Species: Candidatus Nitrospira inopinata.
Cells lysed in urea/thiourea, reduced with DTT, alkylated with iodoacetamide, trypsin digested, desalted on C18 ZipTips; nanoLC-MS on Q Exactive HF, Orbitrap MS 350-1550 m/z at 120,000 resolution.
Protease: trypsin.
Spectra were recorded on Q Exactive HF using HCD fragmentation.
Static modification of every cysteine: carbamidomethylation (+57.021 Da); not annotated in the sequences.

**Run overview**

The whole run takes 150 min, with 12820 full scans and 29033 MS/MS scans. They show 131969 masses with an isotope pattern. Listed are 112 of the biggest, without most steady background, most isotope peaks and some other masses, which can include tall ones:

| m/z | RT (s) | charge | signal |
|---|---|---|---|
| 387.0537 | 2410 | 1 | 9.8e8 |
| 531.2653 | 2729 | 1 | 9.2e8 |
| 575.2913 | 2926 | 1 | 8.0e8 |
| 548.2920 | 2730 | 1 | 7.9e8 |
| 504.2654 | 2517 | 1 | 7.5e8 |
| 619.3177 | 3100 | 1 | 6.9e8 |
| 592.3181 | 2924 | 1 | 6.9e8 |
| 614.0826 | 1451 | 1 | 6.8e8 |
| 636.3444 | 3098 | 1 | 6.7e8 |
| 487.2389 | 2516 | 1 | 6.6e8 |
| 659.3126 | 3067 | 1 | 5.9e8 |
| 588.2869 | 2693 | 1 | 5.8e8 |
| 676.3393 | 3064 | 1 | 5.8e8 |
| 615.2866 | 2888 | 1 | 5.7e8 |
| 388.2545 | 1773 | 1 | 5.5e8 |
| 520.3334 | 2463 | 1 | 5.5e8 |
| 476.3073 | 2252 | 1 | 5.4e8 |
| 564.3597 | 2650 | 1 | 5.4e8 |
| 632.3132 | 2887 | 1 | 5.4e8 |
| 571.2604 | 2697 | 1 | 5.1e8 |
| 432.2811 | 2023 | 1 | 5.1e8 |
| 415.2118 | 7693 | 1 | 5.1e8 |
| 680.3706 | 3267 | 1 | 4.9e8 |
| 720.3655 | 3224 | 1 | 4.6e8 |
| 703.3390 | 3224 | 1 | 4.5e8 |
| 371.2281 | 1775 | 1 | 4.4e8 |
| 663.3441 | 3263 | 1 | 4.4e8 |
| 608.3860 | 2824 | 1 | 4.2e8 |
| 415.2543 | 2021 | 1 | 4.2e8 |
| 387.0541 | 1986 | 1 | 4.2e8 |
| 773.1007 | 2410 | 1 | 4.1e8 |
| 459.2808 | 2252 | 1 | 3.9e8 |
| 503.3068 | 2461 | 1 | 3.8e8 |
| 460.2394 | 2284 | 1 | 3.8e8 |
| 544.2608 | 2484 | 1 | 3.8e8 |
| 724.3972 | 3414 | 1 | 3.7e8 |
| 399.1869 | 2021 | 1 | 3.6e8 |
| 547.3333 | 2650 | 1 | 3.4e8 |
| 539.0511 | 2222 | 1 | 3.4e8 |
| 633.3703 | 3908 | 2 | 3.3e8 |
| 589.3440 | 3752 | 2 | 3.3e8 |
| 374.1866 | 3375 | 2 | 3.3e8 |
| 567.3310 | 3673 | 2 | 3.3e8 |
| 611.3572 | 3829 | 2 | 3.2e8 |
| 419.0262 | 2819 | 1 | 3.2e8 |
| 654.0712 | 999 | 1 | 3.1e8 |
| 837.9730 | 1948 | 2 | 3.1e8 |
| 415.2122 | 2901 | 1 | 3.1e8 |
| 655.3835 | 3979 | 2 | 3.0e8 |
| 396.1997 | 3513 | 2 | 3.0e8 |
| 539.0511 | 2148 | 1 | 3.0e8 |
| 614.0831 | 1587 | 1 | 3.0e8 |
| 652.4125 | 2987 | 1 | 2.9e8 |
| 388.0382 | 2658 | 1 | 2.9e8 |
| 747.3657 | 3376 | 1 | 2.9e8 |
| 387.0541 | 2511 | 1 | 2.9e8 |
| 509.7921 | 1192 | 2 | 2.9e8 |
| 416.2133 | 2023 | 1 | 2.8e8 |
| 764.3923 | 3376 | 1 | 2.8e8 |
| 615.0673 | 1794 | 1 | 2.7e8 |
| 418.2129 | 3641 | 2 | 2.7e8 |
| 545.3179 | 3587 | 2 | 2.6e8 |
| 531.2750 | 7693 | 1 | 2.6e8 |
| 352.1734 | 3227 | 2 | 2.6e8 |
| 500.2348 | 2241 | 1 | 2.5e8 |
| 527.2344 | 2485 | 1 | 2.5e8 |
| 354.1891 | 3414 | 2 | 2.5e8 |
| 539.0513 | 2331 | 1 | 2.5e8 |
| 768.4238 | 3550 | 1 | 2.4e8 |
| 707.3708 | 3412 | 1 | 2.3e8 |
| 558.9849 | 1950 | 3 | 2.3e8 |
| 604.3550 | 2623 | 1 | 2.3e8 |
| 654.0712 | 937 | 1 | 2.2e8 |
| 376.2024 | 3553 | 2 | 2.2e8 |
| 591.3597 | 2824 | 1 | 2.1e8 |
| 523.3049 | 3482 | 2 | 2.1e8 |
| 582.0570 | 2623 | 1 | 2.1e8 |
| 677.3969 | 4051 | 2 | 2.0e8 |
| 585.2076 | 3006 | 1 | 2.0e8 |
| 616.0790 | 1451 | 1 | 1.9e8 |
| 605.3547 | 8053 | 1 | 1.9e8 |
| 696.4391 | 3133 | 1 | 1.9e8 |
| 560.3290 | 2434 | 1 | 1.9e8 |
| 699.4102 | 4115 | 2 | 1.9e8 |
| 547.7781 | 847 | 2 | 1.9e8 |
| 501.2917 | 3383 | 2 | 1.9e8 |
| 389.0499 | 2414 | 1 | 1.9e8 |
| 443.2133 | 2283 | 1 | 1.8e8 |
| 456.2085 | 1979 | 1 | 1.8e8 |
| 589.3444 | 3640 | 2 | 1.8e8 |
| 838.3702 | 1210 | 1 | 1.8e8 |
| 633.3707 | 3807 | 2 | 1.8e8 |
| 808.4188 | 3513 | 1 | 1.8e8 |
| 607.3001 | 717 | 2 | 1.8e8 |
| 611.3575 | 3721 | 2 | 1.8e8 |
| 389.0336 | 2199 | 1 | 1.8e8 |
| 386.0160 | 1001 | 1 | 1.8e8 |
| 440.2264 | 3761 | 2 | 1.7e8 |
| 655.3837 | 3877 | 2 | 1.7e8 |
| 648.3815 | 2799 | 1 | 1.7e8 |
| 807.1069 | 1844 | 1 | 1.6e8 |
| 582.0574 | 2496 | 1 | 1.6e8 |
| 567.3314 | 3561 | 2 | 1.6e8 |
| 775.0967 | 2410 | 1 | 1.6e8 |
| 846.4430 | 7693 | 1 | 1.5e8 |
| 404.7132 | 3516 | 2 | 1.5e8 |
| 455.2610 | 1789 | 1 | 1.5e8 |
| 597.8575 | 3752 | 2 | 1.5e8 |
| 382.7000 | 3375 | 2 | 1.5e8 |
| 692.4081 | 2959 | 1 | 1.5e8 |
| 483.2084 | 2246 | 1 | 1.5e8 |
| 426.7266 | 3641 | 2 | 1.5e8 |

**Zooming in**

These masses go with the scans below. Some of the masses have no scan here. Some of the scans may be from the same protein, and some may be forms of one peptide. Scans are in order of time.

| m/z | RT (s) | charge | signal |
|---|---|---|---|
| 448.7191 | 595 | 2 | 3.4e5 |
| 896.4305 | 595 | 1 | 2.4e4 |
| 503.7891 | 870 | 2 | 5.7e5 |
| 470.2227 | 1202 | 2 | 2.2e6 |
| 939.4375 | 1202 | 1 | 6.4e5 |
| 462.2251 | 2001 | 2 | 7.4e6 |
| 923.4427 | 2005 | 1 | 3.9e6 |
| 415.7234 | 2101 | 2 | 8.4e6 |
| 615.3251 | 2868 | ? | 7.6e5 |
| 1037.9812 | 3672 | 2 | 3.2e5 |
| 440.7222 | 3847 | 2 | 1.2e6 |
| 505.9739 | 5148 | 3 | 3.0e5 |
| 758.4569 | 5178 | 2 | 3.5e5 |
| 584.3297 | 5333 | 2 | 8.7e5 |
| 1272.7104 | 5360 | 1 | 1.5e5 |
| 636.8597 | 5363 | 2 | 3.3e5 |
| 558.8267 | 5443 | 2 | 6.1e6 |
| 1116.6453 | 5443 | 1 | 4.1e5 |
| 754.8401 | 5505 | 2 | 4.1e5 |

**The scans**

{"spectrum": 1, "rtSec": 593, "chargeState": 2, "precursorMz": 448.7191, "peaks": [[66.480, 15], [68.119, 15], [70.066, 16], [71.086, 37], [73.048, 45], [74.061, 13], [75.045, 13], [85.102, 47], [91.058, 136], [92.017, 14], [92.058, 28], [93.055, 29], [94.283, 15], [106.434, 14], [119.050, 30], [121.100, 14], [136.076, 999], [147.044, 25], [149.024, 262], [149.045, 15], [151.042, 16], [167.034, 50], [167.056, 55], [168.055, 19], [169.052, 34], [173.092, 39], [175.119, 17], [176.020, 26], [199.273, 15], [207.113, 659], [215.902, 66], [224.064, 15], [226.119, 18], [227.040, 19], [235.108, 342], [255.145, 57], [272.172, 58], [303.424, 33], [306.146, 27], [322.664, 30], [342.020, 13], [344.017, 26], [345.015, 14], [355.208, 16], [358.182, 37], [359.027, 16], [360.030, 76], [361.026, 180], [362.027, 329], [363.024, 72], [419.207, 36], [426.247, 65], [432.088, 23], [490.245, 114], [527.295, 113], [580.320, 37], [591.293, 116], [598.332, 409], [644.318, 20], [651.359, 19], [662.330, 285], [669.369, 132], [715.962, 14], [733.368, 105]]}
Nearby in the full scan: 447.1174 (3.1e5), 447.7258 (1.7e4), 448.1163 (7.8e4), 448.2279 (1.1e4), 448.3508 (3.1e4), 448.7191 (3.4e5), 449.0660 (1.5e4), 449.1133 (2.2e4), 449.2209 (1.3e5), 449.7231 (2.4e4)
Peak annotations: 175.119 is y1 +R | 272.172 is y2 +P | 419.207 is y3 +M[Oxidation] | 490.245 is y4 +A | 591.293 is y5 +T | 662.330 is y6 +A | 733.368 is y7 +A | 235.108 is b2 +YA | 306.146 is b3 +A | 255.145 is y2-NH3 | 355.208 is y3-CH4SO | 426.247 is y4-CH4SO | 527.295 is y5-CH4SO | 598.332 is y6-CH4SO | 644.318 is y6-H2O | 322.664 is y6-H2O 2+ | 669.369 is y7-CH4SO | 358.182 is y7-H2O 2+ | 207.113 is a2 | 173.092 is int. AT | 70.066 is immonium P | 74.061 is immonium T | 136.076 is immonium Y
Assignment: YAATAM[Oxidation]PR
Probability correct: 0.99
Not ruled out: -
Source protein: Plastocyanin-like domain-containing protein (NITINOP_0723, A0A0S4KVS0, Candidatus Nitrospira)

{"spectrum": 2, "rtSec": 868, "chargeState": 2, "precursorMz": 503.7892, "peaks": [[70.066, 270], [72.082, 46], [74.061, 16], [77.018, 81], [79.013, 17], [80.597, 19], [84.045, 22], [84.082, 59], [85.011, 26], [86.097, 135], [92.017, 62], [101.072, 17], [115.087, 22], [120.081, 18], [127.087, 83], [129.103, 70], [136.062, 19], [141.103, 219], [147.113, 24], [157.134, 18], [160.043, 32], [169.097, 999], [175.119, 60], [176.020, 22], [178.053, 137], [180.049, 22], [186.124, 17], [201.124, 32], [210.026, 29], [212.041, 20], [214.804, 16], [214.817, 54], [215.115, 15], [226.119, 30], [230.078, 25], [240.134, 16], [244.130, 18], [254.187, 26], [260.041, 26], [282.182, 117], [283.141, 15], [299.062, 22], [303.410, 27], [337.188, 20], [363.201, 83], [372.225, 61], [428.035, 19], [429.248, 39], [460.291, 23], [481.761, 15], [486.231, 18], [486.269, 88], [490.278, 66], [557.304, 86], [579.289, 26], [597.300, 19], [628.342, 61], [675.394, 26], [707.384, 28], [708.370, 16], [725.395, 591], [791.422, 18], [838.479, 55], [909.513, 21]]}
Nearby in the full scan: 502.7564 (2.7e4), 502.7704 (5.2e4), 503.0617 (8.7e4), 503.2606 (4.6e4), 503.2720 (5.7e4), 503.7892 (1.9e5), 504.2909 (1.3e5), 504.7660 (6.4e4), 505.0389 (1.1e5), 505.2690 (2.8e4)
Peak annotations: 147.113 is y1 +K | 372.225 is y3 +PQ | 429.248 is y4 +G | 486.269 is y5 +G | 557.304 is y6 +A | 628.342 is y7 +A | 725.395 is y8 +P | 363.201 is y8 2+ | 838.479 is y9 +I | 909.513 is y10 +A | 169.097 is b2 +PA | 282.182 is b3 +I | 129.103 is y1-H2O | 708.370 is y8-NH3 | 141.103 is a2 | 254.187 is a3 | 226.119 is int. PQ | 240.134 is int. PAA | 283.141 is int. GPQ | 70.066 is immonium P | 84.045 is immonium Q-NH3 | 84.082 is immonium K-NH3 | 86.097 is immonium L/I | 101.072 is immonium Q
Assignment: PAIPAAGGPQK
Probability correct: 0.99
Not ruled out: -
Source protein: Plastocyanin-like domain-containing protein (NITINOP_0723, A0A0S4KVS0, Candidatus Nitrospira)

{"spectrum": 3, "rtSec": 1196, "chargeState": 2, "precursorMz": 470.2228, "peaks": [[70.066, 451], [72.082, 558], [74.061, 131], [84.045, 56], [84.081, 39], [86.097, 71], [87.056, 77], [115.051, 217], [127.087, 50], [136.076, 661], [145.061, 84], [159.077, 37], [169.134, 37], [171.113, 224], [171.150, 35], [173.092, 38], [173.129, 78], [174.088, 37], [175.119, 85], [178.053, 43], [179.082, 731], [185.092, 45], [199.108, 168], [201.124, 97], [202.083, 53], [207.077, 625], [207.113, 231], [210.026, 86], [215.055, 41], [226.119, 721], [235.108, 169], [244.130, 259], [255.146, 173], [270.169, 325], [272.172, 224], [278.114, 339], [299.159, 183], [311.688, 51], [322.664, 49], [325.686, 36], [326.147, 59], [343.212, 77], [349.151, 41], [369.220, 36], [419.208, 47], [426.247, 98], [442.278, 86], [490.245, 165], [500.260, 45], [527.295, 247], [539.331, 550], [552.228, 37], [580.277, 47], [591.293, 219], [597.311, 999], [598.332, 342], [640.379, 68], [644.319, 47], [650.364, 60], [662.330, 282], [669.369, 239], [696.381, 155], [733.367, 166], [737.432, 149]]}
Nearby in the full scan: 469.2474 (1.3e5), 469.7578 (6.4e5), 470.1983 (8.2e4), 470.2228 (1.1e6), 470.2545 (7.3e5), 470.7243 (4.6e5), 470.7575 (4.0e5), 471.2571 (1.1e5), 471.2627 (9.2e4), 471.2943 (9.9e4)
Against scan 1, this peptide measures about 43.01 Da heavier. The peaks in common include scan 1's y1, y2, y3, y4, y5, y6 and y7. Moved by the same mass: that scan's b2 to 278.114, b3 to 349.151.
Peak annotations: 175.119 is y1 +R | 272.172 is y2 +P | 419.208 is y3 +M[Oxidation] | 490.245 is y4 +A | 591.293 is y5 +T | 662.330 is y6 +A | 733.367 is y7 +A | 207.077 is b1 +[Carbamyl]-Y | 278.114 is b2 +A | 349.151 is b3 +A | 255.146 is y2-NH3 | 426.247 is y4-CH4SO | 527.295 is y5-CH4SO | 598.332 is y6-CH4SO | 644.319 is y6-H2O | 322.664 is y6-H2O 2+ | 669.369 is y7-CH4SO | 179.082 is a1 | 226.119 is int. AAT-H2O | 244.130 is int. AAT | 70.066 is immonium P | 74.061 is immonium T | 136.076 is immonium Y
Assignment: [Carbamyl]-YAATAM[Oxidation]PR
Probability correct: 0.90
Not ruled out: -
Source protein: Plastocyanin-like domain-containing protein (NITINOP_0723, A0A0S4KVS0, Candidatus Nitrospira)

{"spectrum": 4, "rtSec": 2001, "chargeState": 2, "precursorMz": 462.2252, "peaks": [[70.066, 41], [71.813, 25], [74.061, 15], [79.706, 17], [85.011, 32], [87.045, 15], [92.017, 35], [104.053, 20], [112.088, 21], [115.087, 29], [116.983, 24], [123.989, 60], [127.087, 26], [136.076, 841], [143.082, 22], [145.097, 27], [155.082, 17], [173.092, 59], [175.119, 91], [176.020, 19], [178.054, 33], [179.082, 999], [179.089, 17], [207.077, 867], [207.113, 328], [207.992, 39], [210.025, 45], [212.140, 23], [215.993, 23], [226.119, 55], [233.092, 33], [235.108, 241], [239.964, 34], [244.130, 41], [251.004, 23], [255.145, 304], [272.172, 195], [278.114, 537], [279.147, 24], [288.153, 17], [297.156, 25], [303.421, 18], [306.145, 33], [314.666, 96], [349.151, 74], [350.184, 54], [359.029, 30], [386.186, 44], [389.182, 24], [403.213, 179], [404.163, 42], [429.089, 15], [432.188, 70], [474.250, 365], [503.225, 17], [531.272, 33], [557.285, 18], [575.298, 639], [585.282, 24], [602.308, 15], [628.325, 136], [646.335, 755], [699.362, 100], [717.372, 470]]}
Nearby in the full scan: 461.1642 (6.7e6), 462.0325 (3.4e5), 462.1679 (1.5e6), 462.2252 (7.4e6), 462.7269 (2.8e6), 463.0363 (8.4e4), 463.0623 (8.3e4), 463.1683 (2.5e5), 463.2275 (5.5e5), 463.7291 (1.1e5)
Relative to scan 3, this peptide measures about 16.00 Da lighter. The peaks in common include that scan's b1, b2, b3, y1 and y2. Moved by the same mass: that scan's y3 to 403.213, y4 to 474.250, y5 to 575.298, y6 to 646.335, y7 to 717.372.
Peak annotations: 175.119 is y1 +R | 272.172 is y2 +P | 403.213 is y3 +M | 474.250 is y4 +A | 575.298 is y5 +T | 288.153 is y5 2+ | 646.335 is y6 +A | 717.372 is y7 +A | 207.077 is b1 +[Carbamyl]-Y | 278.114 is b2 +A | 349.151 is b3 +A | 255.145 is y2-NH3 | 386.186 is y3-NH3 | 557.285 is y5-H2O | 279.147 is y5-H2O 2+ | 628.325 is y6-H2O | 314.666 is y6-H2O 2+ | 699.362 is y7-H2O | 350.184 is y7-H2O 2+ | 432.188 is b4-H2O | 503.225 is b5-H2O | 179.082 is a1 | 115.087 is int. AA-CO | 143.082 is int. AA | 145.097 is int. AT-CO | 155.082 is int. AT-H2O | 173.092 is int. AT | 226.119 is int. AAT-H2O | 244.130 is int. AAT | 70.066 is immonium P | 74.061 is immonium T | 104.053 is immonium M | 112.088 is immonium R-NH3 | 136.076 is immonium Y
Assignment: [Carbamyl]-YAATAMPR
Probability correct: 0.90
Not ruled out: -
Source protein: Plastocyanin-like domain-containing protein (NITINOP_0723, A0A0S4KVS0, Candidatus Nitrospira)

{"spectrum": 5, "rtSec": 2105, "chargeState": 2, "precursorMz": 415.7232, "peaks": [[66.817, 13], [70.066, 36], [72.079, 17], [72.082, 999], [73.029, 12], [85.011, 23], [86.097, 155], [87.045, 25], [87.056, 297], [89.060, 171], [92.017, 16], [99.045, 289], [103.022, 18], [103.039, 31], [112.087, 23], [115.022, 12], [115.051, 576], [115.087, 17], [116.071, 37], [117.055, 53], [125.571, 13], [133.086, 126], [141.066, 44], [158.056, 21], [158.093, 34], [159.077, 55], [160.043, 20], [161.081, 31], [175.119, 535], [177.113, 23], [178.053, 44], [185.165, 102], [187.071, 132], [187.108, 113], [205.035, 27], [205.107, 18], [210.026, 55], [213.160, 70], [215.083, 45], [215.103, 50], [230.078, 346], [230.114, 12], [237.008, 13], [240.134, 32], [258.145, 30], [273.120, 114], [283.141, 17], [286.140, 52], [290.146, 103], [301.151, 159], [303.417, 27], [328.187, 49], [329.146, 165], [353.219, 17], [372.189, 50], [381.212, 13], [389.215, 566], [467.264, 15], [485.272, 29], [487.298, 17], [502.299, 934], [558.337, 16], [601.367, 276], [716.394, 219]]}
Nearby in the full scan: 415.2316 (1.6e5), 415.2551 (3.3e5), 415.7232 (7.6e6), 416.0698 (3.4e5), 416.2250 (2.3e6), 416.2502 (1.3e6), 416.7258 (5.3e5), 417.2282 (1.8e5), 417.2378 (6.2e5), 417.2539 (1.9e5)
Peak annotations: 175.119 is y1 +R | 290.146 is y2 +D | 389.215 is y3 +V | 502.299 is y4 +L | 601.367 is y5 +V | 716.394 is y6 +D | 115.051 is b1 +[Carbamyl]-A | 230.078 is b2 +D | 329.146 is b3 +V | 158.093 is y1-NH3 | 273.120 is y2-NH3 | 372.189 is y3-NH3 | 485.272 is y4-NH3 | 87.056 is a1 | 301.151 is a3 | 185.165 is int. VL-CO | 187.108 is int. DV-CO | 213.160 is int. VL | 215.103 is int. DV | 328.187 is int. DVL | 72.082 is immonium V | 86.097 is immonium L/I | 112.087 is immonium R-NH3
Assignment: [Carbamyl]-ADVLVDR
Probability correct: 0.70
Not ruled out: [Carbamyl]-ADVIVDR 0.20
The sequence fits with Ile and with Leu.
Source protein: Plastocyanin-like domain-containing protein (NITINOP_0723, A0A0S4KVS0, Candidatus Nitrospira)

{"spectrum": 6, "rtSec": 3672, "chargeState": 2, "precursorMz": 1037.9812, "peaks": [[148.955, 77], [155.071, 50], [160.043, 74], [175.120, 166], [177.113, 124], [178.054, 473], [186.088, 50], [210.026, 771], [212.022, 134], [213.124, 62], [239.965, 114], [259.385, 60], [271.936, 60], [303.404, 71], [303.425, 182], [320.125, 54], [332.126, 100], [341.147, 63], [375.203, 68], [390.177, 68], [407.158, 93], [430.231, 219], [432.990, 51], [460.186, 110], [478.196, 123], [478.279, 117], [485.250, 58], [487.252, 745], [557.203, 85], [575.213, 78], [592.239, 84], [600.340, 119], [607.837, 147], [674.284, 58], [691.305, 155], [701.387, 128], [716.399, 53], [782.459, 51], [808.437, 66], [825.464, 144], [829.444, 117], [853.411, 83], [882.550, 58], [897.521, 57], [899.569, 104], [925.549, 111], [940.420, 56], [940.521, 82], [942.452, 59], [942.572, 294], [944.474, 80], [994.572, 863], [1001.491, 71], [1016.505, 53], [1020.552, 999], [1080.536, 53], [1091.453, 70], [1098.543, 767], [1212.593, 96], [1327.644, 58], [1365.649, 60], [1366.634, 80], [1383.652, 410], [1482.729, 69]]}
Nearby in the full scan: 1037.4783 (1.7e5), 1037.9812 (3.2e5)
Peak annotations: 430.231 is y4 | 487.252 is y5 +G | 600.340 is y6 +I | 701.387 is y7 +T | 829.444 is y8 +Q | 944.474 is y9 +D | 1001.491 is y10 +G | 1098.543 is y11 +P | 1212.593 is y12 +N | 1383.652 is y14 +GN | 1482.729 is y15 +V | 407.158 is b4 | 478.196 is b5 +A | 592.239 is b6 +N | 691.305 is b7 +V | 1080.536 is y11-H2O | 1365.649 is y14-H2O | 1366.634 is y14-NH3 | 332.126 is b3-H2O | 460.186 is b5-H2O | 575.213 is b6-NH3 | 674.284 is b7-NH3 | 341.147 is int. GPGE | 390.177 is int. FGAN
Assignment: DSFGANVGNNPGDQTIGPGEK isolated at M+1
Probability correct: 0.99
Not ruled out: -
Source protein: Plastocyanin-like domain-containing protein (NITINOP_0723, A0A0S4KVS0, Candidatus Nitrospira)

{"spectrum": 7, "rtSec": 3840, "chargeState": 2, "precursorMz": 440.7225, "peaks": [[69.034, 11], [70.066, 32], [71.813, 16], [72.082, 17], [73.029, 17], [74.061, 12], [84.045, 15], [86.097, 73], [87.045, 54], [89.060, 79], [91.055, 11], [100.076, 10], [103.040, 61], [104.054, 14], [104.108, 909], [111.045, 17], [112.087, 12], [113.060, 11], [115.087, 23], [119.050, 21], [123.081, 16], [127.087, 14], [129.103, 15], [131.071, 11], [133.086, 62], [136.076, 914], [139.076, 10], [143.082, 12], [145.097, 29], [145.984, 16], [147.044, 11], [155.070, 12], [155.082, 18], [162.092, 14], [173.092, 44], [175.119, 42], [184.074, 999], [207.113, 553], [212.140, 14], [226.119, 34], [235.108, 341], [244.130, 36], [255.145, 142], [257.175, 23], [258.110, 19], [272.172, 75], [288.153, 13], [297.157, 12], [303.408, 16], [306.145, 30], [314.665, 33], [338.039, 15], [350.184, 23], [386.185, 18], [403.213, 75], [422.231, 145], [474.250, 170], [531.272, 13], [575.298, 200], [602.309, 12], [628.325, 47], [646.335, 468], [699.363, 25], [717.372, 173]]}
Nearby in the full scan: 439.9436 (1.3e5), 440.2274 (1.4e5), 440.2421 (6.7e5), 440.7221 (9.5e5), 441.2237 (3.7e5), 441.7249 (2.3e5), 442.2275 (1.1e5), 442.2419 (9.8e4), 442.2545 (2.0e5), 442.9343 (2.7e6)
Relative to scan 1, this peptide measures about 15.99 Da lighter. Recurring here: that scan's b2, b3, y1 and y2. Shifted by that mass: that scan's y3 to 403.213, y4 to 474.250, y5 to 575.298, y6 to 646.335, y7 to 717.372.
Peak annotations: 175.119 is y1 +R | 272.172 is y2 +P | 403.213 is y3 +M | 474.250 is y4 +A | 575.298 is y5 +T | 288.153 is y5 2+ | 646.335 is y6 +A | 717.372 is y7 +A | 235.108 is b2 +YA | 306.145 is b3 +A | 255.145 is y2-NH3 | 386.185 is y3-NH3 | 628.325 is y6-H2O | 314.665 is y6-H2O 2+ | 699.363 is y7-H2O | 350.184 is y7-H2O 2+ | 207.113 is a2 | 115.087 is int. AA-CO | 143.082 is int. AA | 145.097 is int. AT-CO | 155.082 is int. AT-H2O | 173.092 is int. AT | 226.119 is int. AAT-H2O | 244.130 is int. AAT | 70.066 is immonium P | 74.061 is immonium T | 104.054 is immonium M | 112.087 is immonium R-NH3 | 136.076 is immonium Y
Assignment: YAATAMPR
Probability correct: 0.99
Not ruled out: -
Source protein: Plastocyanin-like domain-containing protein (NITINOP_0723, A0A0S4KVS0, Candidatus Nitrospira)

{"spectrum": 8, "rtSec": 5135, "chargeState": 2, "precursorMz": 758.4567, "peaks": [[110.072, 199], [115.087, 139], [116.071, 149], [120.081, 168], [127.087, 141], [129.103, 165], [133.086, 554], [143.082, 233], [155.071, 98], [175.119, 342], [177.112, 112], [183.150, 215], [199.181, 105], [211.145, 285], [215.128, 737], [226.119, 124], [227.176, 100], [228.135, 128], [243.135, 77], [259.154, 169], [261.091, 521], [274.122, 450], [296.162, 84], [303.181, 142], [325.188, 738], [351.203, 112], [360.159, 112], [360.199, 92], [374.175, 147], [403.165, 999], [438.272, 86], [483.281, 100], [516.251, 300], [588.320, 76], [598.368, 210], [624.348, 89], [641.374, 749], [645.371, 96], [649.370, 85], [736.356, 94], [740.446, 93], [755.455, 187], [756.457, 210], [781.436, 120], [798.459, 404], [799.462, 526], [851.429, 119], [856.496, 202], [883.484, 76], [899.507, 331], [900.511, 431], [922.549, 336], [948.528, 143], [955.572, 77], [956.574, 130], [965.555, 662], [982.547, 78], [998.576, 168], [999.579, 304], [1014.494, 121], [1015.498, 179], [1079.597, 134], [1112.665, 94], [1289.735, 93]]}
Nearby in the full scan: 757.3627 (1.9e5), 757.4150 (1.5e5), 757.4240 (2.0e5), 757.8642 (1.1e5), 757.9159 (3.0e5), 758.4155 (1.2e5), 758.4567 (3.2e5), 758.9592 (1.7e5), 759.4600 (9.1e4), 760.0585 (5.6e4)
Peak annotations: 175.119 is y1 +R | 641.374 is y5 | 740.446 is y6 +V | 965.555 is y8 +PQ | 483.281 is y8 2+ | 1079.597 is y9 +N | 1289.735 is y11 +PL | 645.371 is y11 2+ | 227.176 is b2 +IL | 624.348 is y5-NH3 | 948.528 is y8-NH3 | 199.181 is a2
Assignment: ILPLNPQVPPTK[Carbamyl]R
Probability correct: 0.90
Not ruled out: -
Source protein: Plastocyanin-like domain-containing protein (NITINOP_0723, A0A0S4KVS0, Candidatus Nitrospira)

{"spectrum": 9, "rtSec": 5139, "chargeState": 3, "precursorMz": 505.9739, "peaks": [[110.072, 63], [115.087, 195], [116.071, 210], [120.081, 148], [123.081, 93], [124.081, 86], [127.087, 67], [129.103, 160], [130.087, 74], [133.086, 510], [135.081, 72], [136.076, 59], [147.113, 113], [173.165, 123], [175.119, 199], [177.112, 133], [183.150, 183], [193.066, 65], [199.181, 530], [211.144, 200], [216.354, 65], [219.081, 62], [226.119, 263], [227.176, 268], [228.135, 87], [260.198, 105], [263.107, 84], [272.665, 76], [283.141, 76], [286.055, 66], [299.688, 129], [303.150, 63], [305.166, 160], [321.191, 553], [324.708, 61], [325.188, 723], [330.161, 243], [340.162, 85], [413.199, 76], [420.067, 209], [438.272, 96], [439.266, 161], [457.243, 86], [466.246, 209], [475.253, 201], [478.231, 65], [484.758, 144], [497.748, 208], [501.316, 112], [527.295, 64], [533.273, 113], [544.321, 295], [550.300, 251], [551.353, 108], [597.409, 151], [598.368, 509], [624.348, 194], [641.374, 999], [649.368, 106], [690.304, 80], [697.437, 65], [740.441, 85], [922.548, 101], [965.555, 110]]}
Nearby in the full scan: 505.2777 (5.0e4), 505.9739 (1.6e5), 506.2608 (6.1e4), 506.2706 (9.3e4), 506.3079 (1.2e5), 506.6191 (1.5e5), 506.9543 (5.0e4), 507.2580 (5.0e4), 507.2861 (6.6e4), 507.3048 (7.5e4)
Same neutral mass as scan 8, at another charge and at about the same time. Shared peaks include that scan's b2, y1, y5, y6 and y8.
Peak annotations: 175.119 is y1 +R | 544.321 is y4 +PTK[Carbamyl] | 272.665 is y4 2+ | 641.374 is y5 +P | 321.191 is y5 2+ | 740.441 is y6 +V | 965.555 is y8 +PQ | 227.176 is b2 +IL | 551.353 is b5 +PLN | 527.295 is y4-NH3 | 624.348 is y5-NH3 | 199.181 is a2 | 325.188 is int. PLN | 340.162 is int. NPQ | 438.272 is int. LPLN | 550.300 is int. PLNPQ | 649.368 is int. PLNPQV
Assignment: ILPLNPQVPPTK[Carbamyl]R
Probability correct: 0.90
Not ruled out: -
Source protein: Plastocyanin-like domain-containing protein (NITINOP_0723, A0A0S4KVS0, Candidatus Nitrospira)

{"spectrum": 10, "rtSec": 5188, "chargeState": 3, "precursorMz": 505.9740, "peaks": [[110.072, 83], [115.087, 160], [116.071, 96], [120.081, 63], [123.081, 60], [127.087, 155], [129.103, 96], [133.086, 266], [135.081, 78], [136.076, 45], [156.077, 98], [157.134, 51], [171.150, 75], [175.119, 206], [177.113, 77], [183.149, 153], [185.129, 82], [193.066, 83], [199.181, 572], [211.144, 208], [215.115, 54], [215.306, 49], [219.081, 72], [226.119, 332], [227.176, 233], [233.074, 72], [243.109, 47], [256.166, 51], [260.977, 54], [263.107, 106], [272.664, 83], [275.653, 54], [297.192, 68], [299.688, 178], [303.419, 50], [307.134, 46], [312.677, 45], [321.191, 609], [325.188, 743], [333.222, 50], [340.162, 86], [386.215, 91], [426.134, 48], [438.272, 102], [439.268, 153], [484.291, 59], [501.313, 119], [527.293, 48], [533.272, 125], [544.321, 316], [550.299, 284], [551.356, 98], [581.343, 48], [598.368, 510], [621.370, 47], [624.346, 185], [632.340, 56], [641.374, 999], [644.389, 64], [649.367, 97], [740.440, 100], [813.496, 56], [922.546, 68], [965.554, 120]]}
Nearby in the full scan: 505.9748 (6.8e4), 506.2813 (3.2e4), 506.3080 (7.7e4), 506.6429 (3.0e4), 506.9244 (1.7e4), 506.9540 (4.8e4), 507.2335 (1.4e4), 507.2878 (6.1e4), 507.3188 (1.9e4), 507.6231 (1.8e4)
The same precursor as scan 9. Shared peaks include scan 9's b5, y1, y4, y4 2+, y5, y5 2+, y6 and y8.
Peak annotations: 175.119 is y1 +R | 544.321 is y4 +PTK[Carbamyl] | 272.664 is y4 2+ | 641.374 is y5 +P | 321.191 is y5 2+ | 740.440 is y6 +V | 965.554 is y8 +PQ | 227.176 is b2 +IL | 551.356 is b5 +PLN | 527.293 is y4-NH3 | 624.346 is y5-NH3 | 312.677 is y5-NH3 2+ | 199.181 is a2 | 325.188 is int. PLN | 340.162 is int. NPQ | 438.272 is int. LPLN | 550.299 is int. PLNPQ | 649.367 is int. PLNPQV
Assignment: ILPLNPQVPPTK[Carbamyl]R
Probability correct: 0.90
Not ruled out: -
Source protein: Plastocyanin-like domain-containing protein (NITINOP_0723, A0A0S4KVS0, Candidatus Nitrospira)

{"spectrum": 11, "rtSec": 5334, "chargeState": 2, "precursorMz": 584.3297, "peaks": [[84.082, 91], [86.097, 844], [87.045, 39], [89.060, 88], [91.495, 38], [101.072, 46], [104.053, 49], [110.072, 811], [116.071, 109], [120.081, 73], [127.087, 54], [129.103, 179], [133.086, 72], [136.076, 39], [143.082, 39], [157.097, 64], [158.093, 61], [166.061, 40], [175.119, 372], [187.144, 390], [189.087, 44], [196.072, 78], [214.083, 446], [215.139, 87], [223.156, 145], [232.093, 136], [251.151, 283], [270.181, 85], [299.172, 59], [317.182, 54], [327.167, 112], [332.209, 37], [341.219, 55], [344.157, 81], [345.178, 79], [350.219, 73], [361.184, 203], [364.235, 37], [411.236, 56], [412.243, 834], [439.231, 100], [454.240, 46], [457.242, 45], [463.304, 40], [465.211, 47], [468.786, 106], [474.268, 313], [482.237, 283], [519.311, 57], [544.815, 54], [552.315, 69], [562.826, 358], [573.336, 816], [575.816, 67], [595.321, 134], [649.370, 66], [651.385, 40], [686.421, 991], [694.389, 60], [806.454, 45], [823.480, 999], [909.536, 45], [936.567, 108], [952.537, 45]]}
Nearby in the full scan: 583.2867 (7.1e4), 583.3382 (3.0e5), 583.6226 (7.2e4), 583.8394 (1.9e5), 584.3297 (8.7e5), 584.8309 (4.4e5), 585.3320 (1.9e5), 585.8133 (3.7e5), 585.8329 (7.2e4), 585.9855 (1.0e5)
Peak annotations: 175.119 is y1 +R | 361.184 is y3 +GE | 474.268 is y4 +I | 573.336 is y5 +V | 686.421 is y6 +L | 823.480 is y7 +H | 412.243 is y7 2+ | 936.567 is y8 +I | 468.786 is y8 2+ | 519.311 is y9 2+ +T | 232.093 is b2 +[Carbamyl]-ST | 345.178 is b3 +I | 482.237 is b4 +H | 595.321 is b5 +L | 694.389 is b6 +V | 158.093 is y1-NH3 | 344.157 is y3-NH3 | 457.242 is y4-NH3 | 806.454 is y7-NH3 | 214.083 is b2-H2O | 327.167 is b3-H2O | 317.182 is a3 | 454.240 is a4 | 575.816 is prec-NH3 2+ | 187.144 is int. TI-CO | 215.139 is int. TI | 223.156 is int. IH-CO | 251.151 is int. IH | 270.181 is int. VIG | 350.219 is int. HLV | 364.235 is int. IHL | 463.304 is int. IHLV | 86.097 is immonium L/I | 110.072 is immonium H
Assignment: [Carbamyl]-STIHLVIGER
Probability correct: 0.90
Not ruled out: -
Source protein: Plastocyanin-like domain-containing protein (NITINOP_0723, A0A0S4KVS0, Candidatus Nitrospira)

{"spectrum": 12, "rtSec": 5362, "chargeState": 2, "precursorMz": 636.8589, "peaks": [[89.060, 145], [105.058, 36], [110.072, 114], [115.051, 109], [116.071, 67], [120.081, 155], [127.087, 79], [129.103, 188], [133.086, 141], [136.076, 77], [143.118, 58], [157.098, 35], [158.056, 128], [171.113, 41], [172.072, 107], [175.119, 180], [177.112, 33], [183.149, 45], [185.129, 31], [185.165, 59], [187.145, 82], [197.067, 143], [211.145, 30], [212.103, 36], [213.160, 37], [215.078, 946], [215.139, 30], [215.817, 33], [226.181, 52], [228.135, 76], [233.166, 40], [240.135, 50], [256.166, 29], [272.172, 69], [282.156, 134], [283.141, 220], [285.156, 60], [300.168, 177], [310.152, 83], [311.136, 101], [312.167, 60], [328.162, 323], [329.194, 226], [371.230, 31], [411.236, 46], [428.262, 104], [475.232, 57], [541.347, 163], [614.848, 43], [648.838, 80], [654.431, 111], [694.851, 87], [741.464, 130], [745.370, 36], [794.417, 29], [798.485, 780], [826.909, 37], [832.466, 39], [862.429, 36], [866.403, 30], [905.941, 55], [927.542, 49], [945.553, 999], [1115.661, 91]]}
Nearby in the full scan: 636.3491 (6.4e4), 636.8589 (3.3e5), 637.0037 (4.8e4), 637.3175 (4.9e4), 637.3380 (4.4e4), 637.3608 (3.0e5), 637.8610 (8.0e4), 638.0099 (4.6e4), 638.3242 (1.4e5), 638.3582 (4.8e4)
Peak annotations: 175.119 is y1 +R | 272.172 is y2 +P | 329.194 is y3 +G | 428.262 is y4 +V | 541.347 is y5 +I | 654.431 is y6 +I | 741.464 is y7 +S | 798.485 is y8 +G | 945.553 is y9 +F | 1115.661 is y11 +GL | 158.056 is b1 +[Carbamyl]-N | 215.078 is b2 +G | 328.162 is b3 +L | 475.232 is b4 +F | 312.167 is y3-NH3 | 411.236 is y4-NH3 | 927.542 is y9-H2O | 197.067 is b2-H2O | 310.152 is b3-H2O | 311.136 is b3-NH3 | 300.168 is a3 | 129.103 is int. VG-CO | 143.118 is int. GL-CO | 157.098 is int. VG | 171.113 is int. GL | 185.165 is int. IV-CO | 213.160 is int. IV | 371.230 is int. GSII | 120.081 is immonium F
Assignment: [Carbamyl]-NGLFGSIIVGPR
Probability correct: 0.85
Not ruled out: -
Source protein: Plastocyanin-like domain-containing protein (NITINOP_0723, A0A0S4KVS0, Candidatus Nitrospira)

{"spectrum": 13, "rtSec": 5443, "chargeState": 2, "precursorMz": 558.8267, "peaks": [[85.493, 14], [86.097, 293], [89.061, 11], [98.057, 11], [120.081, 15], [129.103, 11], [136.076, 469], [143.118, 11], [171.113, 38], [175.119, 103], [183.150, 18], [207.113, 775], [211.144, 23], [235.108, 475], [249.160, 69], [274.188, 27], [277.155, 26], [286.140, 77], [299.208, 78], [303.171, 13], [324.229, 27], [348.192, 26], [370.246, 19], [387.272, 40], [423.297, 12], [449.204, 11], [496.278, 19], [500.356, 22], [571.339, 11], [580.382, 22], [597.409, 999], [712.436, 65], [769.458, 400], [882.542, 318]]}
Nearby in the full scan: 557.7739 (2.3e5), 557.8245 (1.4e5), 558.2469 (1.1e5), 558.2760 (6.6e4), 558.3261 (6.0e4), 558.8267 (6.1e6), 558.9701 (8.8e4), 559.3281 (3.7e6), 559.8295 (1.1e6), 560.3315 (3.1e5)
Peak annotations: 175.119 is y1 +R | 274.188 is y2 +V | 387.272 is y3 +L | 500.356 is y4 +I | 597.409 is y5 +P | 299.208 is y5 2+ | 712.436 is y6 +D | 769.458 is y7 +G | 882.542 is y8 +L | 235.108 is b2 +AY | 348.192 is b3 +L | 370.246 is y3-NH3 | 580.382 is y5-NH3 | 207.113 is a2 | 143.118 is int. LG-CO | 171.113 is int. LG | 183.150 is int. PI-CO | 211.144 is int. PI | 249.160 is int. YL-CO | 277.155 is int. YL | 286.140 is int. LGD | 324.229 is int. PIL | 423.297 is int. PILV | 449.204 is int. YLGD | 86.097 is immonium L/I | 136.076 is immonium Y
Assignment: AYLGDPILVR
Probability correct: 0.99
Not ruled out: -
Source protein: Plastocyanin-like domain-containing protein (NITINOP_0723, A0A0S4KVS0, Candidatus Nitrospira)

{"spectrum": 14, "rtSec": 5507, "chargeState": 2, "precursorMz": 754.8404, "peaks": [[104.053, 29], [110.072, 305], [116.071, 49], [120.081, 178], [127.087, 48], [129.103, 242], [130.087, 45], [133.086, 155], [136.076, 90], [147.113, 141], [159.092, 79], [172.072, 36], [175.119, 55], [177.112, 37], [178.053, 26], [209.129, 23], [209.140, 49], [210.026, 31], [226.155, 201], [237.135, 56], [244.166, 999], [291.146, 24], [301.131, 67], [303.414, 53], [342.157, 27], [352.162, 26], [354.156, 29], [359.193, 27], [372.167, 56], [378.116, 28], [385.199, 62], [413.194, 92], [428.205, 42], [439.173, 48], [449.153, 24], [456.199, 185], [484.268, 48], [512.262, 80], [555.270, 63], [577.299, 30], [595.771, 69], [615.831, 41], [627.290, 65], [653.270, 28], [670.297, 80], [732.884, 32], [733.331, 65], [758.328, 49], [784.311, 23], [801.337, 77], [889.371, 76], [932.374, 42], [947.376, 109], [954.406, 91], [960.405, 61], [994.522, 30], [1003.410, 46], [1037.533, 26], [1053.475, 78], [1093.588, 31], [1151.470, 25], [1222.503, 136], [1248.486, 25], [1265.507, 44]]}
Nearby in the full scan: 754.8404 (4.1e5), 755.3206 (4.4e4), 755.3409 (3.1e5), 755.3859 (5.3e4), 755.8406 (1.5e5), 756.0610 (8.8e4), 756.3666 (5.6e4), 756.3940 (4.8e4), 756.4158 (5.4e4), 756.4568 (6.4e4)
Peak annotations: 147.113 is y1 +K | 244.166 is y2 +P | 359.193 is y3 +D | 577.299 is y5 +AF | 954.406 is y8 +DMM | 1053.475 is y9 +V | 595.771 is y10 2+ +H | 172.072 is b2 +[Carbamyl]-AG | 456.199 is b4 +FH | 555.270 is b5 +V | 670.297 is b6 +D | 801.337 is b7 +M | 932.374 is b8 +M | 1003.410 is b9 +A | 1265.507 is b11 +FD | 129.103 is y1-H2O | 130.087 is y1-NH3 | 226.155 is y2-H2O | 301.131 is b3-H2O | 291.146 is a3 | 428.205 is a4 | 209.140 is int. HV-CO | 237.135 is int. HV | 342.157 is int. GFH | 352.162 is int. HVD | 378.116 is int. DMM | 449.153 is int. DMMA | 104.053 is immonium M | 110.072 is immonium H | 120.081 is immonium F
Assignment: [Carbamyl]-AGFHVDMMAFDPK
Probability correct: 0.80
Not ruled out: -
Source protein: Plastocyanin-like domain-containing protein (NITINOP_0723, A0A0S4KVS0, Candidatus Nitrospira), if the peptide is right

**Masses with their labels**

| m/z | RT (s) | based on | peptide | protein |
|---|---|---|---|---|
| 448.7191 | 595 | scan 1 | YAATAM[Oxidation]PR | Plastocyanin-like domain-containing protein (A0A0S4KVS0) |
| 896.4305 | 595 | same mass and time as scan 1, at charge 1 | YAATAM[Oxidation]PR | Plastocyanin-like domain-containing protein (A0A0S4KVS0) |
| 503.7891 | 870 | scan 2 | PAIPAAGGPQK | Plastocyanin-like domain-containing protein (A0A0S4KVS0) |
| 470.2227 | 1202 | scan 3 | [Carbamyl]-YAATAM[Oxidation]PR | Plastocyanin-like domain-containing protein (A0A0S4KVS0) |
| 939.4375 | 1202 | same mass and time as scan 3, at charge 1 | [Carbamyl]-YAATAM[Oxidation]PR | Plastocyanin-like domain-containing protein (A0A0S4KVS0) |
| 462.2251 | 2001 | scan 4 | [Carbamyl]-YAATAMPR | Plastocyanin-like domain-containing protein (A0A0S4KVS0) |
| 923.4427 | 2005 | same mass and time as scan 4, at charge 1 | [Carbamyl]-YAATAMPR | Plastocyanin-like domain-containing protein (A0A0S4KVS0) |
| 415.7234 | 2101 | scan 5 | [Carbamyl]-ADVLVDR (I or L uncertain) | Plastocyanin-like domain-containing protein (A0A0S4KVS0) |
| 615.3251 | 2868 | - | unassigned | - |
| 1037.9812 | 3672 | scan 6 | DSFGANVGNNPGDQTIGPGEK isolated at M+1 | Plastocyanin-like domain-containing protein (A0A0S4KVS0) |
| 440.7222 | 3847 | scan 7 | YAATAMPR | Plastocyanin-like domain-containing protein (A0A0S4KVS0) |
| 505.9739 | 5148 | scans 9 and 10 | ILPLNPQVPPTK[Carbamyl]R | Plastocyanin-like domain-containing protein (A0A0S4KVS0) |
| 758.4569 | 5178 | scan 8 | ILPLNPQVPPTK[Carbamyl]R | Plastocyanin-like domain-containing protein (A0A0S4KVS0) |
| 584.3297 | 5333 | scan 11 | [Carbamyl]-STIHLVIGER | Plastocyanin-like domain-containing protein (A0A0S4KVS0) |
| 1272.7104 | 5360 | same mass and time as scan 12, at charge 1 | [Carbamyl]-NGLFGSIIVGPR | Plastocyanin-like domain-containing protein (A0A0S4KVS0) |
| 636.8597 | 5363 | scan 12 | [Carbamyl]-NGLFGSIIVGPR | Plastocyanin-like domain-containing protein (A0A0S4KVS0) |
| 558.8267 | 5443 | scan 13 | AYLGDPILVR | Plastocyanin-like domain-containing protein (A0A0S4KVS0) |
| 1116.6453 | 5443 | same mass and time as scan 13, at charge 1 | AYLGDPILVR | Plastocyanin-like domain-containing protein (A0A0S4KVS0) |
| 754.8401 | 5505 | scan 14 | [Carbamyl]-AGFHVDMMAFDPK (uncertain) | Plastocyanin-like domain-containing protein (A0A0S4KVS0), if the peptide is right |

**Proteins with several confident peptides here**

- Scans 1, 2, 3, 4, 5, 6, 7, 8, 9, 10, 11, 12 and 13: 8 peptides of Plastocyanin-like domain-containing protein (NITINOP_0723, A0A0S4KVS0, Candidatus Nitrospira). These scans cover residues 1069-1078, 1102-1119, 1122-1132, 1283-1303, 1333-1344, 1365-1371 and 1547-1559 of its 1577 residues. Scan 14 may belong here too.